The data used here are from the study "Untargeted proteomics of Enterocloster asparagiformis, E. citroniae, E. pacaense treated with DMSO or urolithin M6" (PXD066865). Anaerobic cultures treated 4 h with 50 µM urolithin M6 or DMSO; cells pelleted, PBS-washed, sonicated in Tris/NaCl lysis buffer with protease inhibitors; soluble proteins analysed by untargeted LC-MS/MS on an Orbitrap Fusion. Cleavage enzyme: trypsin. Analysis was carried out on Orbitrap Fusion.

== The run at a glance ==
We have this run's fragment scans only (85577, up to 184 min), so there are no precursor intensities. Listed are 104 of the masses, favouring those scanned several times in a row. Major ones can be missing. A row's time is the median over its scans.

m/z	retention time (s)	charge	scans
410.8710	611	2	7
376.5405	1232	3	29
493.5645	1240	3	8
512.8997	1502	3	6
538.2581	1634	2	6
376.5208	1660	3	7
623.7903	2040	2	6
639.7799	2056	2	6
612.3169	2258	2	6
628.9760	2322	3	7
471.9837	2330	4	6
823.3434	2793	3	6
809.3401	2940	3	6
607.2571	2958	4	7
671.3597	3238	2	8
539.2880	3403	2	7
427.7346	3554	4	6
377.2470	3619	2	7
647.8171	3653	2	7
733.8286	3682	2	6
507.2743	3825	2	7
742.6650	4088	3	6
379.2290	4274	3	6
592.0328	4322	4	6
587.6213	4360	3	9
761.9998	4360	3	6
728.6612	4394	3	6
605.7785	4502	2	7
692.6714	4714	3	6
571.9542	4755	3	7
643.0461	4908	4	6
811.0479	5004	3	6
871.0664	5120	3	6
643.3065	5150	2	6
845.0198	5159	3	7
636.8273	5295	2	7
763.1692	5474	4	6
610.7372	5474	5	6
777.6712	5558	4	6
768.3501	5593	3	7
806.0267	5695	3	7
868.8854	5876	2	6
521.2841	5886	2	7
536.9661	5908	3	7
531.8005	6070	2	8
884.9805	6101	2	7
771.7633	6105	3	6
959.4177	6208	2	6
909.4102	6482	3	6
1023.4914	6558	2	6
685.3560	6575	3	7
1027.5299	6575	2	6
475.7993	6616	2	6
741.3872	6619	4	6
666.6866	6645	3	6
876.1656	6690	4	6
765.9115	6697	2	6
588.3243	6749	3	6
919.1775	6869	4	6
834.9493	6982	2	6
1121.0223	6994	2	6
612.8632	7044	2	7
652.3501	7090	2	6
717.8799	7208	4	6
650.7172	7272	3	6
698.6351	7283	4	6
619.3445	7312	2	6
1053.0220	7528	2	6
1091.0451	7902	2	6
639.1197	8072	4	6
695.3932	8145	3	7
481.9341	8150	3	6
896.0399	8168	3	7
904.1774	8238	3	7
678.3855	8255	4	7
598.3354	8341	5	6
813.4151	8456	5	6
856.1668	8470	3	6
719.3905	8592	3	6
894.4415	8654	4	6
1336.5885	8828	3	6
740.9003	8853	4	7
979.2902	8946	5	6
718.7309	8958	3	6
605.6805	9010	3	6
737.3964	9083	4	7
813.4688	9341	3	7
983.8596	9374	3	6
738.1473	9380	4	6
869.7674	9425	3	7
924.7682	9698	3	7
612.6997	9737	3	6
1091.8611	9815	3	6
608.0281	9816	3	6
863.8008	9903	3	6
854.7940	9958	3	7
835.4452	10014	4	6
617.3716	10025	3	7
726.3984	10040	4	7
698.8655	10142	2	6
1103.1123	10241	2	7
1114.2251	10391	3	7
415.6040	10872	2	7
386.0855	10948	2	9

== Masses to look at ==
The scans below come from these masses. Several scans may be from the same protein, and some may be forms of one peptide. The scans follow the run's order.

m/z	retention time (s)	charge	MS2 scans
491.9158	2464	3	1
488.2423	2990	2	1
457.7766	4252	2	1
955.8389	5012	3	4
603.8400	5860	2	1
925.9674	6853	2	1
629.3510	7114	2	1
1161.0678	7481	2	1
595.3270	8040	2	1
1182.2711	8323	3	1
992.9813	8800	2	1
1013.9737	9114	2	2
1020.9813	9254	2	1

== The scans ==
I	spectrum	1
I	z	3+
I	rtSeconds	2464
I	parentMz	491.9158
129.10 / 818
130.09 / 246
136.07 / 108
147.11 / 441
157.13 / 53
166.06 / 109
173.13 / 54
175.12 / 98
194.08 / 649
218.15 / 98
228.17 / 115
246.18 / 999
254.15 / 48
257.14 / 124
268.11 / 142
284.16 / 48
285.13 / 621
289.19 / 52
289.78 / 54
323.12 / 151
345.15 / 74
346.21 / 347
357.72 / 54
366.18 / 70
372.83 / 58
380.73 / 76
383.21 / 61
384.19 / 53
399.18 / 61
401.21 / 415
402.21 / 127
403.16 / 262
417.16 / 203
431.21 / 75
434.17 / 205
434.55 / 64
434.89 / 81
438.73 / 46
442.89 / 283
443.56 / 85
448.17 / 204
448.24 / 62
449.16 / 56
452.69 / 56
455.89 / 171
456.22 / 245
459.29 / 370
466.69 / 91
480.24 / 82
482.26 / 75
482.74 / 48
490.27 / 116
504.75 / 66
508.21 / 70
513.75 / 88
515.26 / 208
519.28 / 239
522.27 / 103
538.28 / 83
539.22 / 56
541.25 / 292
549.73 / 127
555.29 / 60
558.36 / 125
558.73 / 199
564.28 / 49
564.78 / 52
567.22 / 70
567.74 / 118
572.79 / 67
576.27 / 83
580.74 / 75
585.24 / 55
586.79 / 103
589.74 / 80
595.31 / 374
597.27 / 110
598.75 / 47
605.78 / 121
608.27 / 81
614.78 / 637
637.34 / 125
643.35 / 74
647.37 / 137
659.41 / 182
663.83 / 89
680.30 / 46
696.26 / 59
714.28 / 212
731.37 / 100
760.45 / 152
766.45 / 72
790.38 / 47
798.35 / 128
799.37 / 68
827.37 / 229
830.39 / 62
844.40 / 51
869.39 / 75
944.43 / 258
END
Peak labels: 147.11 y1 | 246.18 y2 | 448.24 y4 | 519.28 y5 | 647.37 y6 | 760.45 y7 | 380.73 y7^2 | 538.28 y10^2 | 595.31 y11^2 | 663.83 y12^2 | 442.89 y12^3 | 285.13 b2 | 399.18 b3 | 585.24 b5 | 714.28 b6 | 827.37 b7 | 513.75 b9^2 | 614.78 b11^2 | 129.10 y1-H2O | 130.09 y1-NH3 | 228.17 y2-H2O | 431.21 y4-NH3 | 586.79 y11-NH3^2 | 504.75 b9-H2O^2 | 605.78 b11-H2O^2 | 257.14 a2 | 799.37 a7
Interpretation: FHNGEELKASDVK, 0.99

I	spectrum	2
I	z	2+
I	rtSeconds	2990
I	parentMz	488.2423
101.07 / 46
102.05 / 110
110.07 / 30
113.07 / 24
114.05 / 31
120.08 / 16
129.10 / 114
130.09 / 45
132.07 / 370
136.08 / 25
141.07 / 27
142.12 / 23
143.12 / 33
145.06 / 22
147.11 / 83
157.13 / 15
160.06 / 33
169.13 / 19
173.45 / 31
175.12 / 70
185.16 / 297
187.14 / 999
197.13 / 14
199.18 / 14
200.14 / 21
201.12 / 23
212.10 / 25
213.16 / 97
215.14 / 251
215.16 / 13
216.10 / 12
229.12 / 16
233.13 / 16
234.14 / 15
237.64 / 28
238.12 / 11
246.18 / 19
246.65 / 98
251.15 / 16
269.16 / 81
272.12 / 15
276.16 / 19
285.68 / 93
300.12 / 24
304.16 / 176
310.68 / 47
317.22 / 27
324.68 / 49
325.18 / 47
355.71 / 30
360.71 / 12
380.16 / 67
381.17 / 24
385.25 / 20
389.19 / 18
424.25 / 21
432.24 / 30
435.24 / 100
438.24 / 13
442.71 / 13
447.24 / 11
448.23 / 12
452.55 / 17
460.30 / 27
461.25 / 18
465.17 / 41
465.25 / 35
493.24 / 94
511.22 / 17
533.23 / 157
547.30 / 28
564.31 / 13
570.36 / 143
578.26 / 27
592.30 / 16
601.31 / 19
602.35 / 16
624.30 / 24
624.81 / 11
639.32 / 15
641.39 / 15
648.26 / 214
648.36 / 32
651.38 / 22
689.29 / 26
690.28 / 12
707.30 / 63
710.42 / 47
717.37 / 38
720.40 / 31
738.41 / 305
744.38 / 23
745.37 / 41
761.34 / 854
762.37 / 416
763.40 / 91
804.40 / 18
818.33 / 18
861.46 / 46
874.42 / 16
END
Peak labels: 175.12 y1 | 304.16 y2 | 533.23 y4 | 648.26 y5 | 761.34 y6 | 381.17 y6^2 | 874.42 y7 | 215.14 b2 | 197.13 b2-H2O | 187.14 a2 | 102.05 Imm-E
Interpretation: TILDNDER, 0.85

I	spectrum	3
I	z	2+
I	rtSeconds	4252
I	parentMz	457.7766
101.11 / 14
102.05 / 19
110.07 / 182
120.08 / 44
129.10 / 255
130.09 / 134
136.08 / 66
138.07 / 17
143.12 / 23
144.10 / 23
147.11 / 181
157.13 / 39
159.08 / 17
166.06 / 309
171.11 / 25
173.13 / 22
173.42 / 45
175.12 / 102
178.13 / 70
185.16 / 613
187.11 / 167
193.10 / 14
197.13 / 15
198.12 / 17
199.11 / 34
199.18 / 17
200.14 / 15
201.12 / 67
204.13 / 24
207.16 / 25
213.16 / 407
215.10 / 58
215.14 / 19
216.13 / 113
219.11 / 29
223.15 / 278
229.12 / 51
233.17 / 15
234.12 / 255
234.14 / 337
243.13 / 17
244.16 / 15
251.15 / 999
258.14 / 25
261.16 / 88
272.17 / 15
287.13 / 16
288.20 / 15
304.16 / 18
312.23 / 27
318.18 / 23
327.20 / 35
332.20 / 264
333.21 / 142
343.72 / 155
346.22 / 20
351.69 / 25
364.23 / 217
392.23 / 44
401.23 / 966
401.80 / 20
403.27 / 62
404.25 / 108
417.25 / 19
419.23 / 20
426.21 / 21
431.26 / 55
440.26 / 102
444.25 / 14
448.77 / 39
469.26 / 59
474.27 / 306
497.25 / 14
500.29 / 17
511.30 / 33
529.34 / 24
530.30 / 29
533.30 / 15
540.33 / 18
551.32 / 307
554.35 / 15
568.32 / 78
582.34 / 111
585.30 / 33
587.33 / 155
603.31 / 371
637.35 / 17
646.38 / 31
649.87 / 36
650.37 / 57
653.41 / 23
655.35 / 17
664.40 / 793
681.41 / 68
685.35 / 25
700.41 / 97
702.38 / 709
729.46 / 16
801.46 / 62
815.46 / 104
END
Peak labels: 147.11 y1 | 234.14 y2 | 333.21 y3 | 404.25 y4 | 551.32 y5 | 664.40 y6 | 801.46 y7 | 401.23 y7^2 | 251.15 b2 | 364.23 b3 | 511.30 b4 | 582.34 b5 | 681.41 b6 | 129.10 y1-H2O | 130.09 y1-NH3 | 216.13 y2-H2O | 392.23 y7-H2O^2 | 346.22 b3-H2O | 223.15 a2 | 554.35 a5 | 653.41 a6 | 448.77 parent-H2O^2 | 143.12 internal AV-CO | 171.11 internal AV | 187.11 internal VS | 219.11 internal FA | 233.17 internal LF-CO | 258.14 internal AVS | 261.16 internal LF | 318.18 internal FAV | 332.20 internal LFA | 431.26 internal LFAV | 469.26 internal HLFA | 101.11 Imm-K | 110.07 Imm-H | 120.08 Imm-F
Interpretation: LHLFAVSK, 0.99

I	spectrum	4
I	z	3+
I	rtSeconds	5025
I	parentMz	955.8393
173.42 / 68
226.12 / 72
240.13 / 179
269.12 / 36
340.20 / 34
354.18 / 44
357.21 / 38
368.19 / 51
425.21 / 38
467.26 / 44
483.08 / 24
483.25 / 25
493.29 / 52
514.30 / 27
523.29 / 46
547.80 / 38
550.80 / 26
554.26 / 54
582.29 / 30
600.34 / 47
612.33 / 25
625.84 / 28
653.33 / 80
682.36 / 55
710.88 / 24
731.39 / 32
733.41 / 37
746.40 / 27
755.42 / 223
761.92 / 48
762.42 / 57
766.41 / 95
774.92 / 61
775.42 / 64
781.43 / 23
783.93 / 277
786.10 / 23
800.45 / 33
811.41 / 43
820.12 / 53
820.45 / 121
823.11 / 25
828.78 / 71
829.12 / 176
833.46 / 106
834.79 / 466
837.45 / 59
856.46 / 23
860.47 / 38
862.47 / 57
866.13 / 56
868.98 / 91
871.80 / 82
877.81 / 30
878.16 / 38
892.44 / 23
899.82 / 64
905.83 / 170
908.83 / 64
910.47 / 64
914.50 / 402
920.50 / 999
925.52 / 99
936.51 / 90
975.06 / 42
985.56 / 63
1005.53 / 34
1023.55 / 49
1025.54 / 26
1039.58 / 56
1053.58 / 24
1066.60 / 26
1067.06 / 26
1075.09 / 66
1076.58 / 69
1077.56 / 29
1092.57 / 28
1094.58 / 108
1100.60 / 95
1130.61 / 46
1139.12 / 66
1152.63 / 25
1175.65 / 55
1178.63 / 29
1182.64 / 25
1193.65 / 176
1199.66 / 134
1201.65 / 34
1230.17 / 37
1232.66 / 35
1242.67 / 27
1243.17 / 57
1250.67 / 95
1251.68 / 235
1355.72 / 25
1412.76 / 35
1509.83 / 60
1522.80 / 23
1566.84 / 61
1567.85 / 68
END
Peak labels: -
Interpretation: no reliable match

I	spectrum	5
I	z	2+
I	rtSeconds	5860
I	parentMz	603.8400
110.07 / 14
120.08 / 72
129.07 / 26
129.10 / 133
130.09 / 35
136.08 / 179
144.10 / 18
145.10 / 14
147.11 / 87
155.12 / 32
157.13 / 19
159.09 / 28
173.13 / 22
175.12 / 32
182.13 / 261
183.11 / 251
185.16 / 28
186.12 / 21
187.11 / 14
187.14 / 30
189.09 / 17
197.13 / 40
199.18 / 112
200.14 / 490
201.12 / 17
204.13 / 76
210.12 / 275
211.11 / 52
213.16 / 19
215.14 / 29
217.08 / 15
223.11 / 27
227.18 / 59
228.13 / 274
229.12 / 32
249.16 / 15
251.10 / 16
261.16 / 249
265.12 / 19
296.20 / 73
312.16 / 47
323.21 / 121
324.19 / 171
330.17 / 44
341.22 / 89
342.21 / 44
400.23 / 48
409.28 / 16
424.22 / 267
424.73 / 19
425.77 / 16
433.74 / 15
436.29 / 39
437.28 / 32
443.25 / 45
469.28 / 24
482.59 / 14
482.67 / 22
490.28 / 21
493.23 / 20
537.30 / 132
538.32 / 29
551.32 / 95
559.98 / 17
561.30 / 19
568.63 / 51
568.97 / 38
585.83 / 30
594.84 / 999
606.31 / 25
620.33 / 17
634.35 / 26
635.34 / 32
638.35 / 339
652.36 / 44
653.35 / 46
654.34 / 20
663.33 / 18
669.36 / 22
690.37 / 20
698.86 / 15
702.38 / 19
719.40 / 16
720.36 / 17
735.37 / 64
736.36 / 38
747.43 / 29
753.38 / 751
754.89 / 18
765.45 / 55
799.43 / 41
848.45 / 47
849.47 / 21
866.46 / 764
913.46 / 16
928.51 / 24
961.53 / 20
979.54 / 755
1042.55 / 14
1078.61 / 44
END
Peak labels: 147.11 y1 | 204.13 y2 | 261.16 y3 | 424.22 y4 | 537.30 y5 | 638.35 y6 | 753.38 y7 | 866.46 y8 | 433.74 y8^2 | 979.54 y9 | 490.28 y9^2 | 1078.61 y10 | 228.13 b2 | 341.22 b3 | 129.10 y1-H2O | 130.09 y1-NH3 | 186.12 y2-H2O | 187.11 y2-NH3 | 735.37 y7-H2O | 848.45 y8-H2O | 424.73 y8-H2O^2 | 961.53 y9-H2O | 210.12 b2-H2O | 211.11 b2-NH3 | 323.21 b3-H2O | 324.19 b3-NH3 | 436.29 b4-H2O | 437.28 b4-NH3 | 551.32 b5-H2O | 652.36 b6-H2O | 653.35 b6-NH3 | 765.45 b7-H2O | 928.51 b8-H2O | 1042.55 b10-H2O | 200.14 a2 | 594.84 parent-H2O^2 | 185.16 internal VI-CO | 187.14 internal TL-CO | 189.09 internal DT-CO | 197.13 internal TL-H2O | 199.18 internal IL-CO | 201.12 internal LD-CO | 213.16 internal VI | 215.14 internal TL | 217.08 internal DT | 227.18 internal IL | 229.12 internal LD | 312.16 internal LDT-H2O | 330.17 internal LDT | 443.25 internal ILDT | 493.23 internal DTLY | 136.08 Imm-Y
Interpretation: QVILDTLYGGK, 0.99

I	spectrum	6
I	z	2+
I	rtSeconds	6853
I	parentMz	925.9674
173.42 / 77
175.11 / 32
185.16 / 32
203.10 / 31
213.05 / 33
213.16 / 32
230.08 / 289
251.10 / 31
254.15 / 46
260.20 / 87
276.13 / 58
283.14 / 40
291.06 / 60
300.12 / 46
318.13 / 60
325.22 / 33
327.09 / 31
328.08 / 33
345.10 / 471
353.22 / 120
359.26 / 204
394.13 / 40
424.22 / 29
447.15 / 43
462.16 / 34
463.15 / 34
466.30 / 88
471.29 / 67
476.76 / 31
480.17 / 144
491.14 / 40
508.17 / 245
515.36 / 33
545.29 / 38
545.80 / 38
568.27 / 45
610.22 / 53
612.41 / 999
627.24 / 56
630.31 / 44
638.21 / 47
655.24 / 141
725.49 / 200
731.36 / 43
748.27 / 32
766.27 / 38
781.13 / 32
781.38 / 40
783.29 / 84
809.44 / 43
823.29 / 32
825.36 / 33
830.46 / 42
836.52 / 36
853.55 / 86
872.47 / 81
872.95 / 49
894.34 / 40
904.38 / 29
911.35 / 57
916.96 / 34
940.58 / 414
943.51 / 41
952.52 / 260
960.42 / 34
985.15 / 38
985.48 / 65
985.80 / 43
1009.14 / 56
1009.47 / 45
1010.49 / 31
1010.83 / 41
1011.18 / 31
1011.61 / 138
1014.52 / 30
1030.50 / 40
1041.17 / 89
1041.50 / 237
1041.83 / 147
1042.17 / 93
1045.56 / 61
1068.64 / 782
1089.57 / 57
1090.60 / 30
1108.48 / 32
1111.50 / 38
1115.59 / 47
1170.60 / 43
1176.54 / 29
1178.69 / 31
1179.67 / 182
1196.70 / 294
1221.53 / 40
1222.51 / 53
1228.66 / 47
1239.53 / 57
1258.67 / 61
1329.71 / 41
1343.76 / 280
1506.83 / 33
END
Peak labels: 260.20 y2 | 359.26 y3 | 515.36 y5 | 612.41 y6 | 725.49 y7 | 853.55 y8 | 940.58 y9 | 1011.61 y10 | 1068.64 y11 | 1196.70 y12 | 1343.76 y13 | 1506.83 y14 | 230.08 b2 | 345.10 b3 | 508.17 b4 | 655.24 b5 | 783.29 b6 | 911.35 b8 | 1239.53 b11 | 836.52 y8-NH3 | 1178.69 y12-H2O | 1179.67 y12-NH3 | 213.05 b2-NH3 | 327.09 b3-H2O | 328.08 b3-NH3 | 491.14 b4-NH3 | 638.21 b5-NH3 | 766.27 b6-NH3 | 823.29 b7-NH3 | 1221.53 b11-H2O | 1222.51 b11-NH3 | 480.17 a4 | 627.24 a5 | 916.96 parent-H2O^2 | 185.16 internal VI-CO | 213.16 internal VI | 254.15 internal PGV | 276.13 internal FQ | 353.22 internal PGVV | 394.13 internal DDY | 466.30 internal PGVVI
Interpretation: NDDYFQGASQLPGVVIK, 0.99
Likely also present: YLFVAGGVGSAPVYPQVK/2 at m/z 926.50, with 424.22 b3 | 471.29 y4 | 1045.56 y10 | 1258.67 y13 | 1329.71 y14

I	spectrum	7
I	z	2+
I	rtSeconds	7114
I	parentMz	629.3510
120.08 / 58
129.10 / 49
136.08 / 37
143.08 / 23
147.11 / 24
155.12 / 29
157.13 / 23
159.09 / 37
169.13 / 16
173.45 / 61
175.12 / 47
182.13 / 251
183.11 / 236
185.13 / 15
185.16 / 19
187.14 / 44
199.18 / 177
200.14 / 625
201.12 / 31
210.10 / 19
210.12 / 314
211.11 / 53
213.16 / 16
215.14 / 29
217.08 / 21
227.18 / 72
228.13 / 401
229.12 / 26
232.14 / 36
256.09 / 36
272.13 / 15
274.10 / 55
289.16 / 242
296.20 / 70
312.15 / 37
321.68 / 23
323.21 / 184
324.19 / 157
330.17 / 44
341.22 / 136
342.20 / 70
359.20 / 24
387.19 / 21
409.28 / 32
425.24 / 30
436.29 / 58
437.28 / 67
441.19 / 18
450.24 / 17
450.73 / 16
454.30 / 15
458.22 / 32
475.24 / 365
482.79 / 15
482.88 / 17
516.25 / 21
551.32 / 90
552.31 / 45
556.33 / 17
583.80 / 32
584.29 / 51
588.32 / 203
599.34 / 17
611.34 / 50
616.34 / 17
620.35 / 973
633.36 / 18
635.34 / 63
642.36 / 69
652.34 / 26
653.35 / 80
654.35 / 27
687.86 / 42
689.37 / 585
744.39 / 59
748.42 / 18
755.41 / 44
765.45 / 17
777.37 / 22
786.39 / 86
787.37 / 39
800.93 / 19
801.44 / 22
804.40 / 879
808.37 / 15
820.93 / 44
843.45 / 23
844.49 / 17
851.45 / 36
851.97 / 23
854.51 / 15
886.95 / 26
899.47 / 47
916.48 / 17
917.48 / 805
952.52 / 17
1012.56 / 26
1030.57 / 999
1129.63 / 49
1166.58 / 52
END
Peak labels: 175.12 y1 | 232.14 y2 | 289.16 y3 | 475.24 y4 | 588.32 y5 | 689.37 y6 | 804.40 y7 | 917.48 y8 | 1030.57 y9 | 1129.63 y10 | 228.13 b2 | 341.22 b3 | 454.30 b4 | 272.13 y3-NH3 | 786.39 y7-H2O | 787.37 y7-NH3 | 899.47 y8-H2O | 450.24 y8-H2O^2 | 450.73 y8-NH3^2 | 1012.56 y9-H2O | 210.12 b2-H2O | 211.11 b2-NH3 | 323.21 b3-H2O | 324.19 b3-NH3 | 436.29 b4-H2O | 437.28 b4-NH3 | 551.32 b5-H2O | 653.35 b6-NH3 | 765.45 b7-H2O | 952.52 b8-NH3 | 200.14 a2 | 620.35 parent-H2O^2 | 185.16 internal VI-CO | 187.14 internal TL-CO | 199.18 internal IL-CO | 201.12 internal LD-CO | 213.16 internal VI | 215.14 internal TL | 217.08 internal DT | 227.18 internal IL | 229.12 internal LD | 312.15 internal LDT-H2O | 330.17 internal LDT | 342.20 internal ILD | 516.25 internal DTLW | 159.09 Imm-W
Interpretation: QVILDTLWGGR, 0.99

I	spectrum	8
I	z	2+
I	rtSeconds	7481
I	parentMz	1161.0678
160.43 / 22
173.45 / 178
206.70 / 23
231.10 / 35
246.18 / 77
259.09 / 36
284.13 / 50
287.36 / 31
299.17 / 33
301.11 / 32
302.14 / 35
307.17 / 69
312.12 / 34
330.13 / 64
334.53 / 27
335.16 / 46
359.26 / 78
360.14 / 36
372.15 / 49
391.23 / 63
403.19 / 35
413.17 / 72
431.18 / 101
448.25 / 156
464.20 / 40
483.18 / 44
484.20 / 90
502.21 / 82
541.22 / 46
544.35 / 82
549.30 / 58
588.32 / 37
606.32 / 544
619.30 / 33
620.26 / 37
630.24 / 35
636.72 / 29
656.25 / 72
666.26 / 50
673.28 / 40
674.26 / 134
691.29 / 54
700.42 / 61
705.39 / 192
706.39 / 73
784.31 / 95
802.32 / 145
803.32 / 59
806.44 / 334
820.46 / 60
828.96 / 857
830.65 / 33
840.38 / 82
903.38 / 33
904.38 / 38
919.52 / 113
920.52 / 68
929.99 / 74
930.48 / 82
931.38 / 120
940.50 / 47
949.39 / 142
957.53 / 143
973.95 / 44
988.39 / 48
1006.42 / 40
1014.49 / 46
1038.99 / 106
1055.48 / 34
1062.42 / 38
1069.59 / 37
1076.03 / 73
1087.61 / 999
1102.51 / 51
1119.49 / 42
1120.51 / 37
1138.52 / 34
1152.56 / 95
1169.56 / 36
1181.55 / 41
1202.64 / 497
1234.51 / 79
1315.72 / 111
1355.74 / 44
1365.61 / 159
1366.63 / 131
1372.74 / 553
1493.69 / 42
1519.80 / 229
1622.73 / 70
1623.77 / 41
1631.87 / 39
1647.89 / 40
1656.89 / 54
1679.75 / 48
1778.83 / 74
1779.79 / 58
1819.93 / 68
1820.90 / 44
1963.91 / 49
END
Peak labels: 391.23 y3 | 448.25 y4 | 549.30 y5 | 606.32 y6 | 705.39 y7 | 806.44 y8 | 919.52 y9 | 1087.61 y11 | 1202.64 y12 | 1315.72 y13 | 1372.74 y14 | 1519.80 y15 | 1647.89 y16 | 1819.93 y18 | 302.14 b3 | 431.18 b4 | 502.21 b5 | 674.26 b7 | 802.32 b8 | 949.39 b9 | 1006.42 b10 | 1119.49 b11 | 1234.51 b12 | 588.32 y6-H2O | 1069.59 y11-H2O | 1355.74 y14-NH3 | 284.13 b3-H2O | 413.17 b4-H2O | 484.20 b5-H2O | 541.22 b6-H2O | 656.25 b7-H2O | 784.31 b8-H2O | 931.38 b9-H2O | 988.39 b10-H2O | 1152.56 parent-NH3^2 | 231.10 internal TE | 259.09 internal EE | 301.11 internal GDQ | 312.12 internal EEA-H2O | 330.13 internal EEA | 360.14 internal TEE | 372.15 internal AGDQ
Interpretation: ATEEAGDQFGLDPALTVGTGPFK, 0.99

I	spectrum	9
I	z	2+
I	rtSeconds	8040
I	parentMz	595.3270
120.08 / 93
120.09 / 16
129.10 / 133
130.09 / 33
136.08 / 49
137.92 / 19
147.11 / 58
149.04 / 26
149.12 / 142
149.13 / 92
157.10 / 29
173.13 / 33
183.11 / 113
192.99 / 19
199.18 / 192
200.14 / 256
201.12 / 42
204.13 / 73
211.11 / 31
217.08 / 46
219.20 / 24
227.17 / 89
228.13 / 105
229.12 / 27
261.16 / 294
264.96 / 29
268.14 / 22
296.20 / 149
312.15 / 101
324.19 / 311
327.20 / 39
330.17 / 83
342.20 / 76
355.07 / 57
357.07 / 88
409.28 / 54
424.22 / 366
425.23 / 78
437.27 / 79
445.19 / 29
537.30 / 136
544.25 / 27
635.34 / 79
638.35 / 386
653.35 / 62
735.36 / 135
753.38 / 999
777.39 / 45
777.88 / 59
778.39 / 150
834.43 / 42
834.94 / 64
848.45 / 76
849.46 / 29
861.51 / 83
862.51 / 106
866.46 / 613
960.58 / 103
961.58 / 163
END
Relative to scan 5, the neutral mass is about 17.03 Da lighter. The peaks in common include that scan's y1, y2, y3, y4, y5, y6, y7 and y8. Shifted by that mass: scan 5's b2 to 211.11, b3 to 324.19.
Peak labels: 147.11 y1 | 204.13 y2 | 261.16 y3 | 424.22 y4 | 537.30 y5 | 638.35 y6 | 753.38 y7 | 866.46 y8 | 211.11 b2 | 324.19 b3 | 437.27 b4 | 653.35 b6 | 129.10 y1-H2O | 130.09 y1-NH3 | 735.36 y7-H2O | 848.45 y8-H2O | 635.34 b6-H2O | 183.11 a2 | 296.20 a3 | 409.28 a4 | 199.18 internal IL-CO | 201.12 internal LD-CO | 217.08 internal DT | 227.17 internal IL | 229.12 internal LD | 312.15 internal LDT-H2O | 330.17 internal LDT | 342.20 internal ILD | 136.08 Imm-Y
Interpretation: [-17.0265]-QVILDTLYGGK, 0.99

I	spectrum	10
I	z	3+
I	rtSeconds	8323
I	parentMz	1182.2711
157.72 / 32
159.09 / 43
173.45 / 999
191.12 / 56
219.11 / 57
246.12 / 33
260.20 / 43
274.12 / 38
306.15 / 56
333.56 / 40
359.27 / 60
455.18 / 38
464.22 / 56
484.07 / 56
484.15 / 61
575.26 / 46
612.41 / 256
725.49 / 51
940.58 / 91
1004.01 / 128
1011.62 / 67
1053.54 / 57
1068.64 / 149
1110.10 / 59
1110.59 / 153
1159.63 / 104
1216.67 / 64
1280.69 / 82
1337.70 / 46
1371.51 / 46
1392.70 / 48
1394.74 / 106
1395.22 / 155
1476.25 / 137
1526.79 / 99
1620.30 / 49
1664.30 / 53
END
Peak labels: 260.20 y2 | 359.27 y3 | 612.41 y6 | 725.49 y7 | 940.58 y9 | 1011.62 y10 | 1068.64 y11 | 1004.01 y18^2 | 1053.54 y19^2 | 1110.10 y20^2 | 1159.63 y21^2 | 1337.70 y24^2 | 1394.74 y25^2 | 1476.25 y26^2 | 1526.79 y27^2 | 219.11 b2 | 306.15 b3 | 575.26 b5-H2O | 191.12 a2 | 159.09 Imm-W | 1110.59 y20^2 iso1
Interpretation: FASWTYNDQLVLVRNDDYFQGASQLPGVVIK with an M+1 precursor, 0.99

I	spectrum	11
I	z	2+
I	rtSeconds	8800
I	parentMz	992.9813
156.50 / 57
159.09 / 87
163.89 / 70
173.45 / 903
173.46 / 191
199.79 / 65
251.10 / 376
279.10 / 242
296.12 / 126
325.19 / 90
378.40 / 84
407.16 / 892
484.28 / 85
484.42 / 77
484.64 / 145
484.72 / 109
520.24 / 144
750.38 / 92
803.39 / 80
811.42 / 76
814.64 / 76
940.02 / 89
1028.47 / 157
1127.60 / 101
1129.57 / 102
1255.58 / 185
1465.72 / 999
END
Peak labels: 750.38 y6 | 1028.47 y8 | 1255.58 y10 | 1465.72 y12 | 279.10 b2 | 407.16 b3 | 520.24 b4 | 251.10 a2 | 325.19 internal PIN
Interpretation: DYQIPINIYDSLC[+58.0055]EIK, 0.90

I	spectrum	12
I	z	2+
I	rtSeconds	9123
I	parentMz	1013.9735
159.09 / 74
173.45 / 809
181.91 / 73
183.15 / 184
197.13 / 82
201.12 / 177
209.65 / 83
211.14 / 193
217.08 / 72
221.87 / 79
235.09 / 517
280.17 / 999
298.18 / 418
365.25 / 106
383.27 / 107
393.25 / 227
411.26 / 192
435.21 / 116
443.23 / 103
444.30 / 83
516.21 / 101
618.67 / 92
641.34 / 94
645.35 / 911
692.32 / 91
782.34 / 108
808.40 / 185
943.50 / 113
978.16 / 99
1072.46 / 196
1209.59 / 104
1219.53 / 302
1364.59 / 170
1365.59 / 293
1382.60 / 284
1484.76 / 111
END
Peak labels: 235.09 y2 | 435.21 y4 | 645.35 y6 | 808.40 y7 | 641.34 b6 | 1072.46 b10 | 1219.53 b11 | 1382.60 b12 | 217.08 y2-H2O | 1364.59 b12-H2O | 1365.59 b12-NH3 | 183.15 internal PL-CO | 201.12 internal LS | 211.14 internal PL | 280.17 internal PLS-H2O | 298.18 internal PLS | 411.26 internal PLSI | 159.09 Imm-W
Interpretation: VAWNGLSDNDFYPLSISE, 0.90

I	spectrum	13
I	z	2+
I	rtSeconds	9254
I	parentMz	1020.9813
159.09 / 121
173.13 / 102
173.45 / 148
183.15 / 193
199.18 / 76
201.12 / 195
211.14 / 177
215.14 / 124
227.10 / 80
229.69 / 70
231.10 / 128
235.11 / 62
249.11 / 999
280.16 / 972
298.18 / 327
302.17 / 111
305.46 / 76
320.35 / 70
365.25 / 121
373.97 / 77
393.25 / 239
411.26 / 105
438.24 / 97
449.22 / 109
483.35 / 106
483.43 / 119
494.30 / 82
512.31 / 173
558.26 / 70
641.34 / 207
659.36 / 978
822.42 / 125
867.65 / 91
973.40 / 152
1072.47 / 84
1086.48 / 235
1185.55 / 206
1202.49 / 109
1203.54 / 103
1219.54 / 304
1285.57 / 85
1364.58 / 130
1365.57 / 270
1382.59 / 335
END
Peak labels: 249.11 y2 | 449.22 y4 | 659.36 y6 | 822.42 y7 | 641.34 b6 | 1072.47 b10 | 1219.54 b11 | 1382.59 b12 | 231.10 y2-H2O | 1202.49 b11-NH3 | 1364.58 b12-H2O | 1365.57 b12-NH3 | 173.13 internal LS-CO | 183.15 internal PL-CO | 201.12 internal LS | 211.14 internal PL | 215.14 internal IT | 280.16 internal PLS-H2O | 298.18 internal PLS | 302.17 internal SIT | 411.26 internal PLSI | 512.31 internal PLSIT | 159.09 Imm-W
Interpretation: VAWNGLSDNDFYPLSITE, 0.90

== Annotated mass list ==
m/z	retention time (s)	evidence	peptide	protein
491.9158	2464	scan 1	FHNGEELKASDVK	Peptide/nickel transport system substrate-binding protein (A0ABV2G0B9)
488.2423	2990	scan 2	TILDNDER	Peptide/nickel transport system substrate-binding protein (A0ABV2G0B9)
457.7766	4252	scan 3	LHLFAVSK	a variant or close relative of Peptide/nickel transport system substrate-binding protein (A0ABV2G0B9)
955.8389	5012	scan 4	not assigned	-
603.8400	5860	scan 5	QVILDTLYGGK	a variant or close relative of Peptide/nickel transport system substrate-binding protein (A0ABV2G0B9)
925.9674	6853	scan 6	NDDYFQGASQLPGVVIK	Peptide/nickel transport system substrate-binding protein (A0ABV2G0B9)
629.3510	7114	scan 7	QVILDTLWGGR	Peptide/nickel transport system substrate-binding protein (A0ABV2G0B9)
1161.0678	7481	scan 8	ATEEAGDQFGLDPALTVGTGPFK	Peptide/nickel transport system substrate-binding protein (A0ABV2G0B9)
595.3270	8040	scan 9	[-17.0265]-QVILDTLYGGK	a variant or close relative of Peptide/nickel transport system substrate-binding protein (A0ABV2G0B9)
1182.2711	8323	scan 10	FASWTYNDQLVLVRNDDYFQGASQLPGVVIK with an M+1 precursor	Peptide/nickel transport system substrate-binding protein (A0ABV2G0B9)
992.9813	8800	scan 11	DYQIPINIYDSLC[+58.0055]EIK	Peptide/nickel transport system substrate-binding protein (A0ABV2G0B9)
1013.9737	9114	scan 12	VAWNGLSDNDFYPLSISE	a variant or close relative of Peptide/nickel transport system substrate-binding protein (A0ABV2G0B9)
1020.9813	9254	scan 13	VAWNGLSDNDFYPLSITE	Peptide/nickel transport system substrate-binding protein (A0ABV2G0B9)

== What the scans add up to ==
- Scans 1, 2, 3, 5, 6, 7, 8, 9, 10, 11, 12 and 13: 11 peptides of Peptide/nickel transport system substrate-binding protein (ABID13_003197, A0ABV2G0B9, Enterocloster citroniae) or of its close relatives.